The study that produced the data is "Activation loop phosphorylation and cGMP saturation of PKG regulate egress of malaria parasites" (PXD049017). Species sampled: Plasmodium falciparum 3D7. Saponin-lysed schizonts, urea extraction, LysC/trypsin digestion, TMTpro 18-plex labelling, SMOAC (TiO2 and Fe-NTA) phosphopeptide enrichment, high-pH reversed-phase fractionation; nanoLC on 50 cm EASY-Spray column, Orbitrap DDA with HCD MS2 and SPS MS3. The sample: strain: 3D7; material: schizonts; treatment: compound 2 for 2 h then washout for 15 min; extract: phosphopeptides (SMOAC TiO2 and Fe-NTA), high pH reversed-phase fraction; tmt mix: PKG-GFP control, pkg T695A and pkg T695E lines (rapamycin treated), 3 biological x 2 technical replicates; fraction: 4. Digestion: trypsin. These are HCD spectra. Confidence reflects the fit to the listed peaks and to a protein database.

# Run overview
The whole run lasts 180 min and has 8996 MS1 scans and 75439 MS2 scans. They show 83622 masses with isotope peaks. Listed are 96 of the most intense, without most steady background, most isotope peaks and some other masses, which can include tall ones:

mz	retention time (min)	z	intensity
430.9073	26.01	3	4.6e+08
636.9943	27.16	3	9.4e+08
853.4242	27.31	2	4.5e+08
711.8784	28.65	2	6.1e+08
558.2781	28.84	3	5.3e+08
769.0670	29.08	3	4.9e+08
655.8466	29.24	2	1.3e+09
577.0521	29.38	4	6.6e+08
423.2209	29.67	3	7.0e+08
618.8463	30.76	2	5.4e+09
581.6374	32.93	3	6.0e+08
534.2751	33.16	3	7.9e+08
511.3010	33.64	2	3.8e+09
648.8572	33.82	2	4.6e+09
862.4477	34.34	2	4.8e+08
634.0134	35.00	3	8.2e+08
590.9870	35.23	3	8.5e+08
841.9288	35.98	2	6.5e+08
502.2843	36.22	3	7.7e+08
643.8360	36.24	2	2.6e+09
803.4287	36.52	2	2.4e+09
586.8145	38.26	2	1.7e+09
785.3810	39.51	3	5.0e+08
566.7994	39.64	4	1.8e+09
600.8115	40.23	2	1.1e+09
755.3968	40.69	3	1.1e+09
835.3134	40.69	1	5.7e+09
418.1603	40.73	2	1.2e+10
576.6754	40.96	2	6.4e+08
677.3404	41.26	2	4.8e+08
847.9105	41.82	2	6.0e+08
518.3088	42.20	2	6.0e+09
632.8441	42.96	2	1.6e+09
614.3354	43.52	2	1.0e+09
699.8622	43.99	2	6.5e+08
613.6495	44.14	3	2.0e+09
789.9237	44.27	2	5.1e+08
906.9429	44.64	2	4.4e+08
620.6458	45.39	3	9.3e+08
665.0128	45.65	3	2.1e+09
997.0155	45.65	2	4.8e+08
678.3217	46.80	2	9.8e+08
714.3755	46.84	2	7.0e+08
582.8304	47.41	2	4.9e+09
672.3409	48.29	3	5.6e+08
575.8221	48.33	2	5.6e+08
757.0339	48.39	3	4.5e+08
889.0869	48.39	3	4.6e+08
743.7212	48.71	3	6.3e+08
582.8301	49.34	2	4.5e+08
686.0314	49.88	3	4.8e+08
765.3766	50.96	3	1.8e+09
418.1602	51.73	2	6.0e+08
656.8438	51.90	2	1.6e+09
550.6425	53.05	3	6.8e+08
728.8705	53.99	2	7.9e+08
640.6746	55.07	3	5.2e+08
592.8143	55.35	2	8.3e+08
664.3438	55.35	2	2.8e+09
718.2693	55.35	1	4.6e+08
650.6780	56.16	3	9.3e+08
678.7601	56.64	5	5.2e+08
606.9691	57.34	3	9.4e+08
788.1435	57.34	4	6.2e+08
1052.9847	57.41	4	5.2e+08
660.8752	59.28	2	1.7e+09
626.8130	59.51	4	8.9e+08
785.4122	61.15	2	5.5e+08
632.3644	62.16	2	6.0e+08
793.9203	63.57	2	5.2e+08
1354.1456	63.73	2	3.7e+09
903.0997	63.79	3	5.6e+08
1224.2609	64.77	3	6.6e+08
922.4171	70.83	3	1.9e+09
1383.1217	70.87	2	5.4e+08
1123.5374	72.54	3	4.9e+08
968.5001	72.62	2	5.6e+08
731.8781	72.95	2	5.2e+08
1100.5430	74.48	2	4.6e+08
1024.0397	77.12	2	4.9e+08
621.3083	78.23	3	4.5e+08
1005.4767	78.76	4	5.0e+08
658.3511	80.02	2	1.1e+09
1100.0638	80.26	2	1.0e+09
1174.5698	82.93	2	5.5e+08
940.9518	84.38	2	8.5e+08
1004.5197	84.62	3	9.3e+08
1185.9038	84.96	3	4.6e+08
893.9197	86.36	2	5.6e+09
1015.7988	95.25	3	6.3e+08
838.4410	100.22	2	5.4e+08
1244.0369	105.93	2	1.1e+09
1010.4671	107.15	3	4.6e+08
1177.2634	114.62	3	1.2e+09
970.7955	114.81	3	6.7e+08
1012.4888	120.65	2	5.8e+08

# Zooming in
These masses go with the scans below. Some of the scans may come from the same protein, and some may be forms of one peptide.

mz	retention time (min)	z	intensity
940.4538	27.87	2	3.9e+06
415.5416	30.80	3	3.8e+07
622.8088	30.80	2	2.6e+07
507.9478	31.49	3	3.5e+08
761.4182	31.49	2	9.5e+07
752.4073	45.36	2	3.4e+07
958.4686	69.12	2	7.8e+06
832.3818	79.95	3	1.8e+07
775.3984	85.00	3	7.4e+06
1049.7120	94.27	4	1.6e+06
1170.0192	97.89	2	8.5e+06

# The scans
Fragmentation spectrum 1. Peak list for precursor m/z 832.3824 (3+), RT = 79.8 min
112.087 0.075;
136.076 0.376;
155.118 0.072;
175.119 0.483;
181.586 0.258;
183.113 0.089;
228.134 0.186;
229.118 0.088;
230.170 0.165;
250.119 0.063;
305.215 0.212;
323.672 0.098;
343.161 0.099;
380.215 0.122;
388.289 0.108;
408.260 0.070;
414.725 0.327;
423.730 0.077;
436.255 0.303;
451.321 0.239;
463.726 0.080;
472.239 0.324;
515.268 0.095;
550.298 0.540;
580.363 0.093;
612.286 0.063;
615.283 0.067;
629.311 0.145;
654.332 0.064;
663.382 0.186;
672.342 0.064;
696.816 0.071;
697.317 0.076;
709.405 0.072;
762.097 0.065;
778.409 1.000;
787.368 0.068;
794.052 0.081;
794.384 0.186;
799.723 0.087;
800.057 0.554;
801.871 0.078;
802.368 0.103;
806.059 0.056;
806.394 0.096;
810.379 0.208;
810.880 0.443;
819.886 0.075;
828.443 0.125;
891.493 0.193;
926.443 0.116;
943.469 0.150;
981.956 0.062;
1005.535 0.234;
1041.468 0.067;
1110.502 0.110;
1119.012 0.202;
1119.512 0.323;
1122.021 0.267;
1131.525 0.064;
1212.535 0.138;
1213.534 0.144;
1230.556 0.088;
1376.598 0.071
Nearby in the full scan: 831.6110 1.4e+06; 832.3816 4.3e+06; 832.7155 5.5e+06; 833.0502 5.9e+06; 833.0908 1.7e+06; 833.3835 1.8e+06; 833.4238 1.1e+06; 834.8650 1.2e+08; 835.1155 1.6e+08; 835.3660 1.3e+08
Peaks accounted for:
| m/z | ion |
|---|---|
| 175.119 | y_1 +R |
| 323.672 | y_5^2+ |
| 380.215 | y_6^2+ +L |
| 436.255 | b_1 +[TMTpro]-M |
| 550.298 | b_2 +N |
| 663.382 | b_3 +L |
| 778.409 | b_4 +D |
| 891.493 | b_5 +L |
| 1005.535 | b_6 +N |
| 515.268 | y_4-17 |
| 629.311 | y_5-17 |
| 828.443 | y_7-98 |
| 414.725 | y_7-98^2+ |
| 943.469 | y_8-98 |
| 472.239 | y_8-98^2+ |
| 615.283 | y_11-98^2+ |
| 696.816 | y_12-98^2+ |
| 810.379 | y_14-98^2+ |
| 408.260 | a_1 |
| 799.723 | precursor-98^3+ |
| 228.134 | internal NL |
| 229.118 | internal LD |
| 343.161 | internal NLD |
| 112.087 | imm R-17 |
| 136.076 | imm Y |
| 305.215 | cleaved tag |
| 697.317 | y_12-98^2+ isotope |
Hits:
#1 [TMTpro]-MNLDLNYGNDDS[Phospho]LNNSRR: very high, 99%
Source protein: NE-rich protein (PF3D7_0723800, Q8IBL5)

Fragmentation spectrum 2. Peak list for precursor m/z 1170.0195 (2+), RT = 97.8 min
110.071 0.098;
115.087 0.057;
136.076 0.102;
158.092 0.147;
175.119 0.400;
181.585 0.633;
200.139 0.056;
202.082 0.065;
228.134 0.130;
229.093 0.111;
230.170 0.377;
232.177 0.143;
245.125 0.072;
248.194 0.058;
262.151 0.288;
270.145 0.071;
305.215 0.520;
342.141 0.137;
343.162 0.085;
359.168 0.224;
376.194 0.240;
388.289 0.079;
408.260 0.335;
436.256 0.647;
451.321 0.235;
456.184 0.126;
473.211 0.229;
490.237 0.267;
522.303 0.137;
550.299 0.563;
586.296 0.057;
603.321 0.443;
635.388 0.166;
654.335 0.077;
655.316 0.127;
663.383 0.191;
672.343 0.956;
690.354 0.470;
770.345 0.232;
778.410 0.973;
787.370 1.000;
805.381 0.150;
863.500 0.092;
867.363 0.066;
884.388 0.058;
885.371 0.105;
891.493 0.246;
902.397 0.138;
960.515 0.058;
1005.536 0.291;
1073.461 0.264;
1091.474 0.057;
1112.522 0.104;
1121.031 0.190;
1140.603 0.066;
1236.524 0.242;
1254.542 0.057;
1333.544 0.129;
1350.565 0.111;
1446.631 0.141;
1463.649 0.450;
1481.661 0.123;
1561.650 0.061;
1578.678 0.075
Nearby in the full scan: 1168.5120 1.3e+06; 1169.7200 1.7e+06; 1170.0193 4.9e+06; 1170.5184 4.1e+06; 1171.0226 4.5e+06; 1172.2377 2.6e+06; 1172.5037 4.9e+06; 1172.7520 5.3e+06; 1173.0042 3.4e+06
Relative to scan 1, this peptide measures about 156.10 Da lighter. Recurring here: scan 1's b_1, b_2, b_3, b_4, b_5, b_6 and y_1.
Peaks accounted for:
| m/z | ion |
|---|---|
| 175.119 | y_1 +R |
| 262.151 | y_2 +S |
| 376.194 | y_3 +N |
| 490.237 | y_4 +N |
| 603.321 | y_5 +L |
| 436.256 | b_1 +[TMTpro]-M |
| 550.299 | b_2 +N |
| 663.383 | b_3 +L |
| 778.410 | b_4 +D |
| 891.493 | b_5 +L |
| 1005.536 | b_6 +N |
| 158.092 | y_1-17 |
| 245.125 | y_2-17 |
| 359.168 | y_3-17 |
| 473.211 | y_4-17 |
| 586.296 | y_5-17 |
| 672.343 | y_6-98 |
| 787.370 | y_7-98 |
| 902.397 | y_8-98 |
| 1073.461 | y_10-98 |
| 1236.524 | y_11-98 |
| 1350.565 | y_12-98 |
| 1463.649 | y_13-98 |
| 1578.678 | y_14-98 |
| 408.260 | a_1 |
| 522.303 | a_2 |
| 635.388 | a_3 |
| 863.500 | a_5 |
| 1121.031 | precursor-98^2+ |
| 200.139 | internal NL-28 |
| 202.082 | internal NS |
| 228.134 | internal NL |
| 229.093 | internal NN |
| 343.162 | internal NLD |
| 136.076 | imm Y |
| 305.215 | cleaved tag |
Hits:
#1 [TMTpro]-MNLDLNYGNDDS[Phospho]LNNSR: very high, 99%
Source protein: NE-rich protein (PF3D7_0723800, Q8IBL5)

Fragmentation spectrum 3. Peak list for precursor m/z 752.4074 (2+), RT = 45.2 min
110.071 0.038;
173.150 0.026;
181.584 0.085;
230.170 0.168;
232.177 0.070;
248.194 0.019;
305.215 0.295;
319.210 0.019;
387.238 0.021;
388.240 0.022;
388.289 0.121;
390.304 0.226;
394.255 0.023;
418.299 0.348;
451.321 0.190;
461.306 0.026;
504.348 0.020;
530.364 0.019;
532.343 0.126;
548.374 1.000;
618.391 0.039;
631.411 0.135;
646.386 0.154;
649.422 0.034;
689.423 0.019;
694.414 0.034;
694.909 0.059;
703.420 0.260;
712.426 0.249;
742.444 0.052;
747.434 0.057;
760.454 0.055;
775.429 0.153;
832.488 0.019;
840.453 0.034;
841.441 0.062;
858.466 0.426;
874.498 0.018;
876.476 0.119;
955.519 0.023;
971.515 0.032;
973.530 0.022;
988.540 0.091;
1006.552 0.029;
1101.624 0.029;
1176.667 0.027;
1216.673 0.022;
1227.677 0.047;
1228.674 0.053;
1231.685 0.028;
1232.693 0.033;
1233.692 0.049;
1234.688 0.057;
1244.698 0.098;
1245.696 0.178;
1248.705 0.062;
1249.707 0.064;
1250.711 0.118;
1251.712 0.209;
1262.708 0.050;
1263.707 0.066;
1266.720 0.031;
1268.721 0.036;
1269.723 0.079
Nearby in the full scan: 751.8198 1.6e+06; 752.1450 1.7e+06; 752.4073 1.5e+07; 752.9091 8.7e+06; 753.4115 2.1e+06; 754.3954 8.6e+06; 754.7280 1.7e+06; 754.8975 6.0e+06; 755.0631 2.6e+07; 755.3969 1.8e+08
Peaks accounted for:
| m/z | ion |
|---|---|
| 451.321 | y_1 +K[TMTpro] |
| 548.374 | y_2 +P |
| 418.299 | b_1 +[TMTpro]-I |
| 532.343 | b_2 +N |
| 646.386 | b_3 +N |
| 775.429 | b_4 +E |
| 530.364 | y_2-18 |
| 631.411 | y_3-98 |
| 760.454 | y_4-98 |
| 874.498 | y_5-98 |
| 988.540 | y_6-98 |
| 858.466 | b_5-98 |
| 955.519 | b_6-98 |
| 390.304 | a_1 |
| 504.348 | a_2 |
| 618.391 | a_3 |
| 747.434 | a_4 |
| 703.420 | precursor-98^2+ |
| 305.215 | cleaved tag |
Hits:
#1 [TMTpro]-INNET[Phospho]PK[TMTpro]: very high, 99%
Source protein: NE-rich protein (PF3D7_0723800, Q8IBL5)

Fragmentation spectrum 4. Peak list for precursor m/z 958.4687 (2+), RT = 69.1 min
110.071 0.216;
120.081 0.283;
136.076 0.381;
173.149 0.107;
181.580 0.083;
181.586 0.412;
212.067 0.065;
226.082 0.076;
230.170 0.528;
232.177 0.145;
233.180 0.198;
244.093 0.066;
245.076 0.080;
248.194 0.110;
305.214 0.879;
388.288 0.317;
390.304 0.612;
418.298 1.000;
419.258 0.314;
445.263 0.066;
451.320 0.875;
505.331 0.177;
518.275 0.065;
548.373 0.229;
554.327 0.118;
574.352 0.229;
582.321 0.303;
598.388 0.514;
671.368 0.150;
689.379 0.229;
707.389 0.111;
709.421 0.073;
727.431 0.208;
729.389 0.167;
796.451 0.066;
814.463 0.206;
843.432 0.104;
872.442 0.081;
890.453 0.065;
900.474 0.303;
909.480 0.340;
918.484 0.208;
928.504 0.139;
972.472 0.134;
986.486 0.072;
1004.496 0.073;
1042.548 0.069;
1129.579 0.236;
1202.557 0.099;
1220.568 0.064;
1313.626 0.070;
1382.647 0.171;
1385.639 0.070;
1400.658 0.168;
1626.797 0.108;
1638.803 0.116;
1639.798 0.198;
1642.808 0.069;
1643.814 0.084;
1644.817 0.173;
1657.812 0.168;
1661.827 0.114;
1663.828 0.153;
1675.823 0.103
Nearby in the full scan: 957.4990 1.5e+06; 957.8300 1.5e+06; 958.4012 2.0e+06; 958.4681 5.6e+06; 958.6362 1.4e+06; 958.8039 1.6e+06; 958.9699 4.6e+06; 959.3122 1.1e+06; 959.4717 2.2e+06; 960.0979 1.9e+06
Peaks accounted for:
| m/z | ion |
|---|---|
| 451.320 | y_1 +K[TMTpro] |
| 598.388 | y_2 +F |
| 727.431 | y_3 +E |
| 814.463 | y_4 +S |
| 928.504 | y_5 +N |
| 1042.548 | y_6 +N |
| 1129.579 | y_7 +S |
| 418.298 | b_1 +[TMTpro]-I |
| 505.331 | b_2 +S |
| 709.421 | y_3-18 |
| 796.451 | y_4-18 |
| 1313.626 | y_9-98 |
| 1400.658 | y_10-98 |
| 574.352 | b_3-98 |
| 689.379 | b_4-98 |
| 890.453 | b_6-98 |
| 1004.496 | b_7-98 |
| 1220.568 | b_9-98 |
| 390.304 | a_1 |
| 909.480 | precursor-98^2+ |
| 120.081 | imm F |
| 305.214 | cleaved tag |
Hits:
#1 [TMTpro]-ISS[Phospho]DSNNSEFK[TMTpro]: moderate, 75%
#2 [TMTpro]-ISSDS[Phospho]NNSEFK[TMTpro]: very low, 25%
The peaks do not settle the modification site.
Source protein: NE-rich protein (PF3D7_0723800, Q8IBL5)

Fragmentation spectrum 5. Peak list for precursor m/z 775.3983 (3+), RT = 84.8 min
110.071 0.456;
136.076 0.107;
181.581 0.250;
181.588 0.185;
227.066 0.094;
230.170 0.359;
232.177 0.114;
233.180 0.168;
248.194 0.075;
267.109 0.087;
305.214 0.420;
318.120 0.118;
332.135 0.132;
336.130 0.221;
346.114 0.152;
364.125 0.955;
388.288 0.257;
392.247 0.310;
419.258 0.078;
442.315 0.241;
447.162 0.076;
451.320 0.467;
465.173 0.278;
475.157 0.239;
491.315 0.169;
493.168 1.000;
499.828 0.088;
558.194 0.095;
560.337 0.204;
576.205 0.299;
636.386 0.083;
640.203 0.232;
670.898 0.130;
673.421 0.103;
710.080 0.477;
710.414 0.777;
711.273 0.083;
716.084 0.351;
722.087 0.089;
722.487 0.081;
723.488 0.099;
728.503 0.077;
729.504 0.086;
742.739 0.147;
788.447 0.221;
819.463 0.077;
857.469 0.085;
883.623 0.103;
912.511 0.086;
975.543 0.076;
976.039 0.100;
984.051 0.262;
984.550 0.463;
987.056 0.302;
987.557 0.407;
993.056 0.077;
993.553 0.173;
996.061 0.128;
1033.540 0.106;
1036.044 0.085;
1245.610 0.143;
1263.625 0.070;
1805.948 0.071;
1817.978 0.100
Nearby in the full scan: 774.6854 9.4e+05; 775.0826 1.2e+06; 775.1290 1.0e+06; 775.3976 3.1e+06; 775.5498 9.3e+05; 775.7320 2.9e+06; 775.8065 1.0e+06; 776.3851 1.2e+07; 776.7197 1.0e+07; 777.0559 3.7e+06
Peaks accounted for:
| m/z | ion |
|---|---|
| 451.320 | y_1 +K[TMTpro] |
| 883.623 | y_2 +K[TMTpro] |
| 442.315 | y_2^2+ |
| 499.828 | y_3^2+ +D |
| 636.386 | y_5^2+ +C[Carbamidomethyl]I |
| 392.247 | b_1 +[TMTpro]-S |
| 491.315 | b_2 +V |
| 670.898 | y_6-98^2+ |
| 560.337 | b_3-98 |
| 673.421 | b_4-98 |
| 788.447 | b_5-98 |
| 742.739 | precursor-98^3+ |
| 305.214 | cleaved tag |
Hits:
#1 [TMTpro]-SVS[Phospho]IDS[Phospho]C[Carbamidomethyl]IDK[TMTpro]K[TMTpro]: very high, 99%
Source protein: NE-rich protein (PF3D7_0723800, Q8IBL5)

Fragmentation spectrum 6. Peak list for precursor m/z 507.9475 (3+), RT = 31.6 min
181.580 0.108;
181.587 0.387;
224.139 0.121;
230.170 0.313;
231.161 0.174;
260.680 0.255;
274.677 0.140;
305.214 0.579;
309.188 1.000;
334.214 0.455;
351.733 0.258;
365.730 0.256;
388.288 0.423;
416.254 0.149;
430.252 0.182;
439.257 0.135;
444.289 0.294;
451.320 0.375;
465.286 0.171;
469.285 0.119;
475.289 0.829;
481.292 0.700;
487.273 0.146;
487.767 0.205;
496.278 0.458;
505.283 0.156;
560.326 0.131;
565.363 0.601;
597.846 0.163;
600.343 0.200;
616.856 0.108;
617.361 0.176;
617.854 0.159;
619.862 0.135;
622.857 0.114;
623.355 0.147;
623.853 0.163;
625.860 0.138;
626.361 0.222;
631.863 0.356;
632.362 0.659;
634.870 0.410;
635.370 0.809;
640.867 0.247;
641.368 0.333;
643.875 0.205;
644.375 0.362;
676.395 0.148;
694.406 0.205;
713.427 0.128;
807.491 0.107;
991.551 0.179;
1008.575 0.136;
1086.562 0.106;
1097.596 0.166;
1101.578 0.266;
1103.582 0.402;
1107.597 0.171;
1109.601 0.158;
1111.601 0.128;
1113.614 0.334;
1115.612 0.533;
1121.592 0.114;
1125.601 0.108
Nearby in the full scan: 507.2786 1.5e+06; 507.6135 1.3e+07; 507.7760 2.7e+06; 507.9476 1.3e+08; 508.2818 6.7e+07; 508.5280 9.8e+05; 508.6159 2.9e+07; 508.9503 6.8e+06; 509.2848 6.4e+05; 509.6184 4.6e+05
Peaks accounted for:
| m/z | ion |
|---|---|
| 451.320 | y_1 +K[TMTpro] |
| 565.363 | y_2 +N |
| 694.406 | y_3 +E |
| 807.491 | y_4 +L |
| 231.161 | b_1^2+ +[TMTpro]-R |
| 274.677 | b_2^2+ +S |
| 676.395 | y_3-18 |
| 309.188 | b_3-98^2+ |
| 365.730 | b_4-98^2+ |
| 430.252 | b_5-98^2+ |
| 487.273 | b_6-98^2+ |
| 475.289 | precursor-98^3+ |
| 305.214 | cleaved tag |
Hits:
#1 [TMTpro]-RSS[Phospho]LENK[TMTpro]: high, 95%
#2 [TMTpro]-RS[Phospho]SLENK[TMTpro]: very low, 5%
The peaks do not settle the modification site.
Source protein: NE-rich protein (PF3D7_0723800, Q8IBL5)

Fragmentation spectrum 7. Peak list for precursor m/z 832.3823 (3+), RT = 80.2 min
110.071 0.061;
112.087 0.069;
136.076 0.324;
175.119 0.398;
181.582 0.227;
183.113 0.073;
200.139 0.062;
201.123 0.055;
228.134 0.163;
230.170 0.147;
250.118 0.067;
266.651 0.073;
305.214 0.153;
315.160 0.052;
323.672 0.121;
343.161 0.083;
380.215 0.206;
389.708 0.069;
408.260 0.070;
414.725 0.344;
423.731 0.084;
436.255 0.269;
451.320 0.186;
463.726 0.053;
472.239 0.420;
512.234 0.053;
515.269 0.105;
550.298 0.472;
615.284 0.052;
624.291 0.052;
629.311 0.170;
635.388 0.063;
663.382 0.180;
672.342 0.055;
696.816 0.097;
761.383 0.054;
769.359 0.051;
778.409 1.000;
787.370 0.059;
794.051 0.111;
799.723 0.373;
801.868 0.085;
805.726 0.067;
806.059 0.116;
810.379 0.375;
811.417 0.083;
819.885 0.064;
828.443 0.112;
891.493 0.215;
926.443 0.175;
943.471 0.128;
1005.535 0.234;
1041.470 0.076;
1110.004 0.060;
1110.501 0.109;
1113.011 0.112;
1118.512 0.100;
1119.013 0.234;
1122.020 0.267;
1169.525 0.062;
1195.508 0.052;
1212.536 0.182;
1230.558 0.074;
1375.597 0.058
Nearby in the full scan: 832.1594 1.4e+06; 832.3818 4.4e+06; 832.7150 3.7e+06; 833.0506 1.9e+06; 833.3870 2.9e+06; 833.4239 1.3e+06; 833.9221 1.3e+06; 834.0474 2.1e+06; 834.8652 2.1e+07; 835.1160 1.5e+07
The same precursor as scan 1 and at about the same time. Shared peaks include that scan's b_2, b_3, b_4, b_5, b_6, y_1, y_5^2+ and y_6^2+.
Peaks accounted for:
| m/z | ion |
|---|---|
| 175.119 | y_1 +R |
| 266.651 | y_4^2+ +NSR |
| 323.672 | y_5^2+ +N |
| 380.215 | y_6^2+ +L |
| 436.255 | b_1 +[TMTpro]-M |
| 550.298 | b_2 +N |
| 663.382 | b_3 +L |
| 778.409 | b_4 +D |
| 891.493 | b_5 +L |
| 1005.535 | b_6 +N |
| 515.269 | y_4-17 |
| 629.311 | y_5-17 |
| 315.160 | y_5-17^2+ |
| 828.443 | y_7-98 |
| 414.725 | y_7-98^2+ |
| 943.471 | y_8-98 |
| 472.239 | y_8-98^2+ |
| 615.284 | y_11-98^2+ |
| 696.816 | y_12-98^2+ |
| 810.379 | y_14-98^2+ |
| 761.383 | b_4-17 |
| 408.260 | a_1 |
| 635.388 | a_3 |
| 799.723 | precursor-98^3+ |
| 200.139 | internal NL-28 |
| 228.134 | internal NL |
| 343.161 | internal NLD |
| 112.087 | imm R-17 |
| 136.076 | imm Y |
| 305.214 | cleaved tag |
Hits:
#1 [TMTpro]-MNLDLNYGNDDS[Phospho]LNNSRR: very high, 99%
Source protein: NE-rich protein (PF3D7_0723800, Q8IBL5)

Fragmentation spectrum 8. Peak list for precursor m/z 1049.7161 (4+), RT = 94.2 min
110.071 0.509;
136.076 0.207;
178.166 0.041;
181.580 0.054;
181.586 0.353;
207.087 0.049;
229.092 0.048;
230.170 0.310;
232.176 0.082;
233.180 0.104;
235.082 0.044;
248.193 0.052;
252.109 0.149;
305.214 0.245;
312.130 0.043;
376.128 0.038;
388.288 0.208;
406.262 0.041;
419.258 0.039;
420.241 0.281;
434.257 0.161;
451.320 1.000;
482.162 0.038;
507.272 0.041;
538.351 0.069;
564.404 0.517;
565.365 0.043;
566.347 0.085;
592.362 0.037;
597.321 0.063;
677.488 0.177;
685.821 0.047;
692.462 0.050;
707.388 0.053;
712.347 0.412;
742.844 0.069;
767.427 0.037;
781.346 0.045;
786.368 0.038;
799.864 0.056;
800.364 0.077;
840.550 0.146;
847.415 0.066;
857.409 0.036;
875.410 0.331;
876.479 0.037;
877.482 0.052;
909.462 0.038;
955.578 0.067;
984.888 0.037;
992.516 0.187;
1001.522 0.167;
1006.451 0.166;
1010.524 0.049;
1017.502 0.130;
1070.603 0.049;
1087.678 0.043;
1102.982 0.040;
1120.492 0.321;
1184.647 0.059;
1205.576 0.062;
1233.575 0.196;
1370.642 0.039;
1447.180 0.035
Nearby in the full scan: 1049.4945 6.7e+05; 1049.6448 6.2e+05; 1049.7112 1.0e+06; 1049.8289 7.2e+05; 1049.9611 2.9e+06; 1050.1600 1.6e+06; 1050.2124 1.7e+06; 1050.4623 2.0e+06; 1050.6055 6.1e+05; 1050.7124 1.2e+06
Peaks accounted for:
| m/z | ion |
|---|---|
| 451.320 | y_1 +K[TMTpro] |
| 564.404 | y_2 +I |
| 677.488 | y_3 +I |
| 840.550 | y_4 +Y |
| 955.578 | y_5 +D |
| 1070.603 | y_6 +D |
| 1184.647 | y_7 +N |
| 434.257 | b_1 +[TMTpro]-E |
| 597.321 | b_2 +Y |
| 712.347 | b_3 +D |
| 875.410 | b_4 +Y |
| 1006.451 | b_5 +M |
| 1120.492 | b_6 +N |
| 1233.575 | b_7 +L |
| 1370.642 | b_8 +H |
| 685.821 | b_8^2+ |
| 742.844 | b_9^2+ +N |
| 799.864 | b_10^2+ +N |
| 406.262 | a_1 |
| 847.415 | a_4 |
| 1205.576 | a_7 |
| 229.092 | internal NN |
| 252.109 | internal HN |
| 376.128 | internal NNM[Oxidation] |
| 482.162 | internal HNDD |
| 110.071 | imm H |
| 136.076 | imm Y |
| 305.214 | cleaved tag |
| 800.364 | b_10^2+ isotope |
Hits:
#1 [TMTpro]-EYDYMNLHNNM[Oxidation]LS[Phospho]EEM[Oxidation]QSDNHNDDYIIK[TMTpro]: low, 50%
#2 [TMTpro]-EYDYMNLHNNM[Oxidation]LSEEM[Oxidation]QS[Phospho]DNHNDDYIIK[TMTpro]: low, 50%
The peaks do not settle the modification site.
Source protein: NE-rich protein (PF3D7_0723800, Q8IBL5)

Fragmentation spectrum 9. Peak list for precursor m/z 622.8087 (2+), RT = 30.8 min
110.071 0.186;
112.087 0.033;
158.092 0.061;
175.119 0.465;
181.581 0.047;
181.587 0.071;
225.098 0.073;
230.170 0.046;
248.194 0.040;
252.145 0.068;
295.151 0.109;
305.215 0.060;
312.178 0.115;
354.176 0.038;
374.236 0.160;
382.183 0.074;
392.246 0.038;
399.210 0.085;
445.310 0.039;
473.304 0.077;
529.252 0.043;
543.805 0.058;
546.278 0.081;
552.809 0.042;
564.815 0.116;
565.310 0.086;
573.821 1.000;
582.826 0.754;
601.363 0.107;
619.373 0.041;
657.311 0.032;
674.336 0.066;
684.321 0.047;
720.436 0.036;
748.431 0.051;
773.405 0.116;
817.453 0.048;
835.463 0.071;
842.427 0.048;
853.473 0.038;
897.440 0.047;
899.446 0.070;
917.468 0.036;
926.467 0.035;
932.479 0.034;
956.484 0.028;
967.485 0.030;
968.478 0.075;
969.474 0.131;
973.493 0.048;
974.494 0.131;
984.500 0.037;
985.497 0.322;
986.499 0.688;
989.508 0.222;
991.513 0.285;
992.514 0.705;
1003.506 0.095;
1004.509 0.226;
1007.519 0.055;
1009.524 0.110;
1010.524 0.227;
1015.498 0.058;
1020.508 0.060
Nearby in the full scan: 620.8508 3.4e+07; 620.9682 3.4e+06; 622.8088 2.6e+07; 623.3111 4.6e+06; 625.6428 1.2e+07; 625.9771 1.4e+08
Peaks accounted for:
| m/z | ion |
|---|---|
| 175.119 | y_1 +R |
| 312.178 | y_2 +H |
| 399.210 | y_3 +S |
| 546.278 | y_4 +F |
| 674.336 | y_5 +Q |
| 773.405 | y_6 +V |
| 158.092 | y_1-17 |
| 295.151 | y_2-17 |
| 382.183 | y_3-17 |
| 529.252 | y_4-17 |
| 657.311 | y_5-17 |
| 473.304 | b_2-98 |
| 601.363 | b_3-98 |
| 748.431 | b_4-98 |
| 835.463 | b_5-98 |
| 573.821 | precursor-98^2+ |
| 110.071 | imm H |
| 112.087 | imm R-17 |
| 305.215 | cleaved tag |
Hits:
#1 [TMTpro]-S[Phospho]VQFSHR: very high, 99%
Source protein: NE-rich protein (PF3D7_0723800, Q8IBL5)

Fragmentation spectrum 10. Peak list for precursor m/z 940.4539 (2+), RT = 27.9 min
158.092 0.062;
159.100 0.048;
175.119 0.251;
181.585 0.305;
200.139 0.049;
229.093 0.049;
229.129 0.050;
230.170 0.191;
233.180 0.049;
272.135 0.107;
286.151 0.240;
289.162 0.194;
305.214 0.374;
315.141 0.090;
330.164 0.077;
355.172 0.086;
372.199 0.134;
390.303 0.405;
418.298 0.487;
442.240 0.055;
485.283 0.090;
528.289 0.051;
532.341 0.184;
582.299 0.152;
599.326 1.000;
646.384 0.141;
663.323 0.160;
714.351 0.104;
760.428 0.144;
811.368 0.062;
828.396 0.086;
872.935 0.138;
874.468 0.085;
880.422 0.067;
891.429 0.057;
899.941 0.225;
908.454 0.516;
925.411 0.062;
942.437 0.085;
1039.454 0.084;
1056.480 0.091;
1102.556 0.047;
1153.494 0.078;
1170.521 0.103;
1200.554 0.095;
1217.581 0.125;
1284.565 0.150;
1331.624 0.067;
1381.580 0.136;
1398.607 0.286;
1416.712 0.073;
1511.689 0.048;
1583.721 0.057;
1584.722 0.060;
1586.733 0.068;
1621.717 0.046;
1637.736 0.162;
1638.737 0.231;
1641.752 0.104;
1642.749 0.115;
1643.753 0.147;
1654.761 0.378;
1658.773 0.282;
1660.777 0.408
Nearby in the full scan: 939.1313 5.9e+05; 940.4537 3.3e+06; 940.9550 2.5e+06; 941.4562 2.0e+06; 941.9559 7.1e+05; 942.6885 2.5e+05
Peaks accounted for:
| m/z | ion |
|---|---|
| 175.119 | y_1 +R |
| 289.162 | y_2 +N |
| 663.323 | y_5 +NIM[Oxidation] |
| 418.298 | b_1 +[TMTpro]-I |
| 532.341 | b_2 +N |
| 646.384 | b_3 +N |
| 760.428 | b_4 +N |
| 874.468 | b_5 +N |
| 1102.556 | b_7 +NN |
| 1217.581 | b_8 +D |
| 1331.624 | b_9 +N |
| 158.092 | y_1-17 |
| 272.135 | y_2-17 |
| 372.199 | y_3-64 |
| 485.283 | y_4-64 |
| 599.326 | y_5-64 |
| 714.351 | y_6-64 |
| 828.396 | y_7-64 |
| 942.437 | y_8-64 |
| 1056.480 | y_9-64 |
| 1170.521 | y_10-64 |
| 1284.565 | y_11-64 |
| 1398.607 | y_12-64 |
| 1200.554 | b_8-17 |
| 390.303 | a_1 |
| 908.454 | precursor-64^2+ |
| 305.214 | cleaved tag |
Hits:
#1 [TMTpro]-INNNNNNDNIM[Oxidation]NR: very high, 99%
Source protein: NE-rich protein (PF3D7_0723800, Q8IBL5)

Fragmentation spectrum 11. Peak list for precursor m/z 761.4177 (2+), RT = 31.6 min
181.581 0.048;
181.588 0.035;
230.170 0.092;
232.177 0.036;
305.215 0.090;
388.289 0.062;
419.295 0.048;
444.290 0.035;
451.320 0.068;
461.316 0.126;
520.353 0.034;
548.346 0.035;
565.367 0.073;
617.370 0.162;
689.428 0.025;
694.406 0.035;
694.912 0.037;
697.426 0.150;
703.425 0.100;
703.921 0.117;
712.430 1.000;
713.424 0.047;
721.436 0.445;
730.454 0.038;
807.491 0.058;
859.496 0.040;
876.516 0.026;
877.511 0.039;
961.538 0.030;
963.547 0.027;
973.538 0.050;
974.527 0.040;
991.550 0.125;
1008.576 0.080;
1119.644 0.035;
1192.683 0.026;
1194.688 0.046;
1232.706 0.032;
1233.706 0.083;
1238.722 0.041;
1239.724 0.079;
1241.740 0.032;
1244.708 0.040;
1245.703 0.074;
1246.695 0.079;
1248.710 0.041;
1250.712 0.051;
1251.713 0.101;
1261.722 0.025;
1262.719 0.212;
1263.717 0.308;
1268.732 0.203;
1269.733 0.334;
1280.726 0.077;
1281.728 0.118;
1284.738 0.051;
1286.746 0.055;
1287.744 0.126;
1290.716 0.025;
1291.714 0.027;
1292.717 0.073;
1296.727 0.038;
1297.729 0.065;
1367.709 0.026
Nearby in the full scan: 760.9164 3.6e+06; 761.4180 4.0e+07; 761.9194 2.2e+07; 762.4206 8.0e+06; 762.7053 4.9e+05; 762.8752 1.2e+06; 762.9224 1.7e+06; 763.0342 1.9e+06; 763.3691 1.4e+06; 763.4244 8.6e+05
The same neutral mass as scan 6, at another charge and at about the same time. The peaks in common include that scan's y_1, y_2, y_3 and y_4.
Peaks accounted for:
| m/z | ion |
|---|---|
| 451.320 | y_1 +K[TMTpro] |
| 565.367 | y_2 +N |
| 694.406 | y_3 +E |
| 807.491 | y_4 +L |
| 461.316 | b_1 +[TMTpro]-R |
| 548.346 | b_2 +S |
| 876.516 | y_5-98 |
| 963.547 | y_6-98 |
| 617.370 | b_3-98 |
| 730.454 | b_4-98 |
| 859.496 | b_5-98 |
| 973.538 | b_6-98 |
| 520.353 | a_2 |
| 712.430 | precursor-98^2+ |
| 305.215 | cleaved tag |
Hits:
#1 [TMTpro]-RSS[Phospho]LENK[TMTpro]: high, 95%
Source protein: NE-rich protein (PF3D7_0723800, Q8IBL5)

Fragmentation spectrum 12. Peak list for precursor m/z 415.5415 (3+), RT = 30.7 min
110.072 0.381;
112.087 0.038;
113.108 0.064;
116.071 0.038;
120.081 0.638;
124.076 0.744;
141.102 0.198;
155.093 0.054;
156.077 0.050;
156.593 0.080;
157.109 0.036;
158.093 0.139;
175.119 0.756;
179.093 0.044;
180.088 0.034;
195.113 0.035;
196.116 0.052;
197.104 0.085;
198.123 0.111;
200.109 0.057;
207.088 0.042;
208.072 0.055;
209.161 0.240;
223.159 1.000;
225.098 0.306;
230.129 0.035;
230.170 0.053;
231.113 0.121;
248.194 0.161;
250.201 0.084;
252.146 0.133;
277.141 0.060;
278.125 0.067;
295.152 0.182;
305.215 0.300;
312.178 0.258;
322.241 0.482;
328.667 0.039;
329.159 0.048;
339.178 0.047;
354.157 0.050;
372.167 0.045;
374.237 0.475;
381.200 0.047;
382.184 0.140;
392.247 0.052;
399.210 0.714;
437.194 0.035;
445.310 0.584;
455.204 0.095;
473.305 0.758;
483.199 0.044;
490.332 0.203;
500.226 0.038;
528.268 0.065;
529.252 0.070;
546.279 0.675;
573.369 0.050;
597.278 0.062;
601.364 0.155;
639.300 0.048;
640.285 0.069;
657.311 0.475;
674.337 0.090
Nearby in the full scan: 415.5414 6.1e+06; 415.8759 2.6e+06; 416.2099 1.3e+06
The same neutral mass as scan 9, in a different charge state and at about the same time. Shared peaks include that scan's y_1, y_2, y_3, y_4 and y_5.
Peaks accounted for:
| m/z | ion |
|---|---|
| 175.119 | y_1 +R |
| 312.178 | y_2 +H |
| 156.593 | y_2^2+ |
| 399.210 | y_3 +S |
| 200.109 | y_3^2+ |
| 546.279 | y_4 +F |
| 674.337 | y_5 +Q |
| 157.109 | y_1-18 |
| 158.093 | y_1-17 |
| 295.152 | y_2-17 |
| 381.200 | y_3-18 |
| 382.184 | y_3-17 |
| 528.268 | y_4-18 |
| 529.252 | y_4-17 |
| 657.311 | y_5-17 |
| 328.667 | y_5-18^2+ |
| 329.159 | y_5-17^2+ |
| 473.305 | b_2-98 |
| 601.364 | b_3-98 |
| 197.104 | internal SH-28 |
| 207.088 | internal SH-18 |
| 225.098 | internal SH |
| 354.157 | internal FSH-18 |
| 372.167 | internal FSH |
| 500.226 | internal QFSH |
| 110.072 | imm H |
| 112.087 | imm R-17 |
| 120.081 | imm F |
| 305.215 | cleaved tag |
Hits:
#1 [TMTpro]-S[Phospho]VQFSHR: very high, 99%
Source protein: NE-rich protein (PF3D7_0723800, Q8IBL5)

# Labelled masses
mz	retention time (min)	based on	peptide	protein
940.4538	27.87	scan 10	[TMTpro]-INNNNNNDNIM[Oxidation]NR	NE-rich protein (Q8IBL5)
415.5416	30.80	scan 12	[TMTpro]-S[Phospho]VQFSHR	NE-rich protein (Q8IBL5)
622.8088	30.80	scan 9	[TMTpro]-S[Phospho]VQFSHR	NE-rich protein (Q8IBL5)
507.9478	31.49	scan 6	[TMTpro]-RSS[Phospho]LENK[TMTpro] (site uncertain)	NE-rich protein (Q8IBL5)
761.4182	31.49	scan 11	[TMTpro]-RSS[Phospho]LENK[TMTpro]	NE-rich protein (Q8IBL5)
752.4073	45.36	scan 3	[TMTpro]-INNET[Phospho]PK[TMTpro]	NE-rich protein (Q8IBL5)
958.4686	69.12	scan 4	[TMTpro]-ISS[Phospho]DSNNSEFK[TMTpro] (site uncertain)	NE-rich protein (Q8IBL5)
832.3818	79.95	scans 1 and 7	[TMTpro]-MNLDLNYGNDDS[Phospho]LNNSRR	NE-rich protein (Q8IBL5)
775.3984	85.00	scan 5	[TMTpro]-SVS[Phospho]IDS[Phospho]C[Carbamidomethyl]IDK[TMTpro]K[TMTpro]	NE-rich protein (Q8IBL5)
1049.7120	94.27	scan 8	[TMTpro]-EYDYMNLHNNM[Oxidation]LS[Phospho]EEM[Oxidation]QSDNHNDDYIIK[TMTpro] (site uncertain)	NE-rich protein (Q8IBL5)
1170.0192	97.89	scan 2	[TMTpro]-MNLDLNYGNDDS[Phospho]LNNSR	NE-rich protein (Q8IBL5)

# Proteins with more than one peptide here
- Scans 1, 2, 3, 4, 5, 6, 7, 8, 9, 10, 11 and 12: 9 peptides of NE-rich protein (PF3D7_0723800, Q8IBL5). These scans cover residues 386-410, 431-437, 463-469, 491-501, 504-514, 544-556 and 601-628 of its 2190 residues.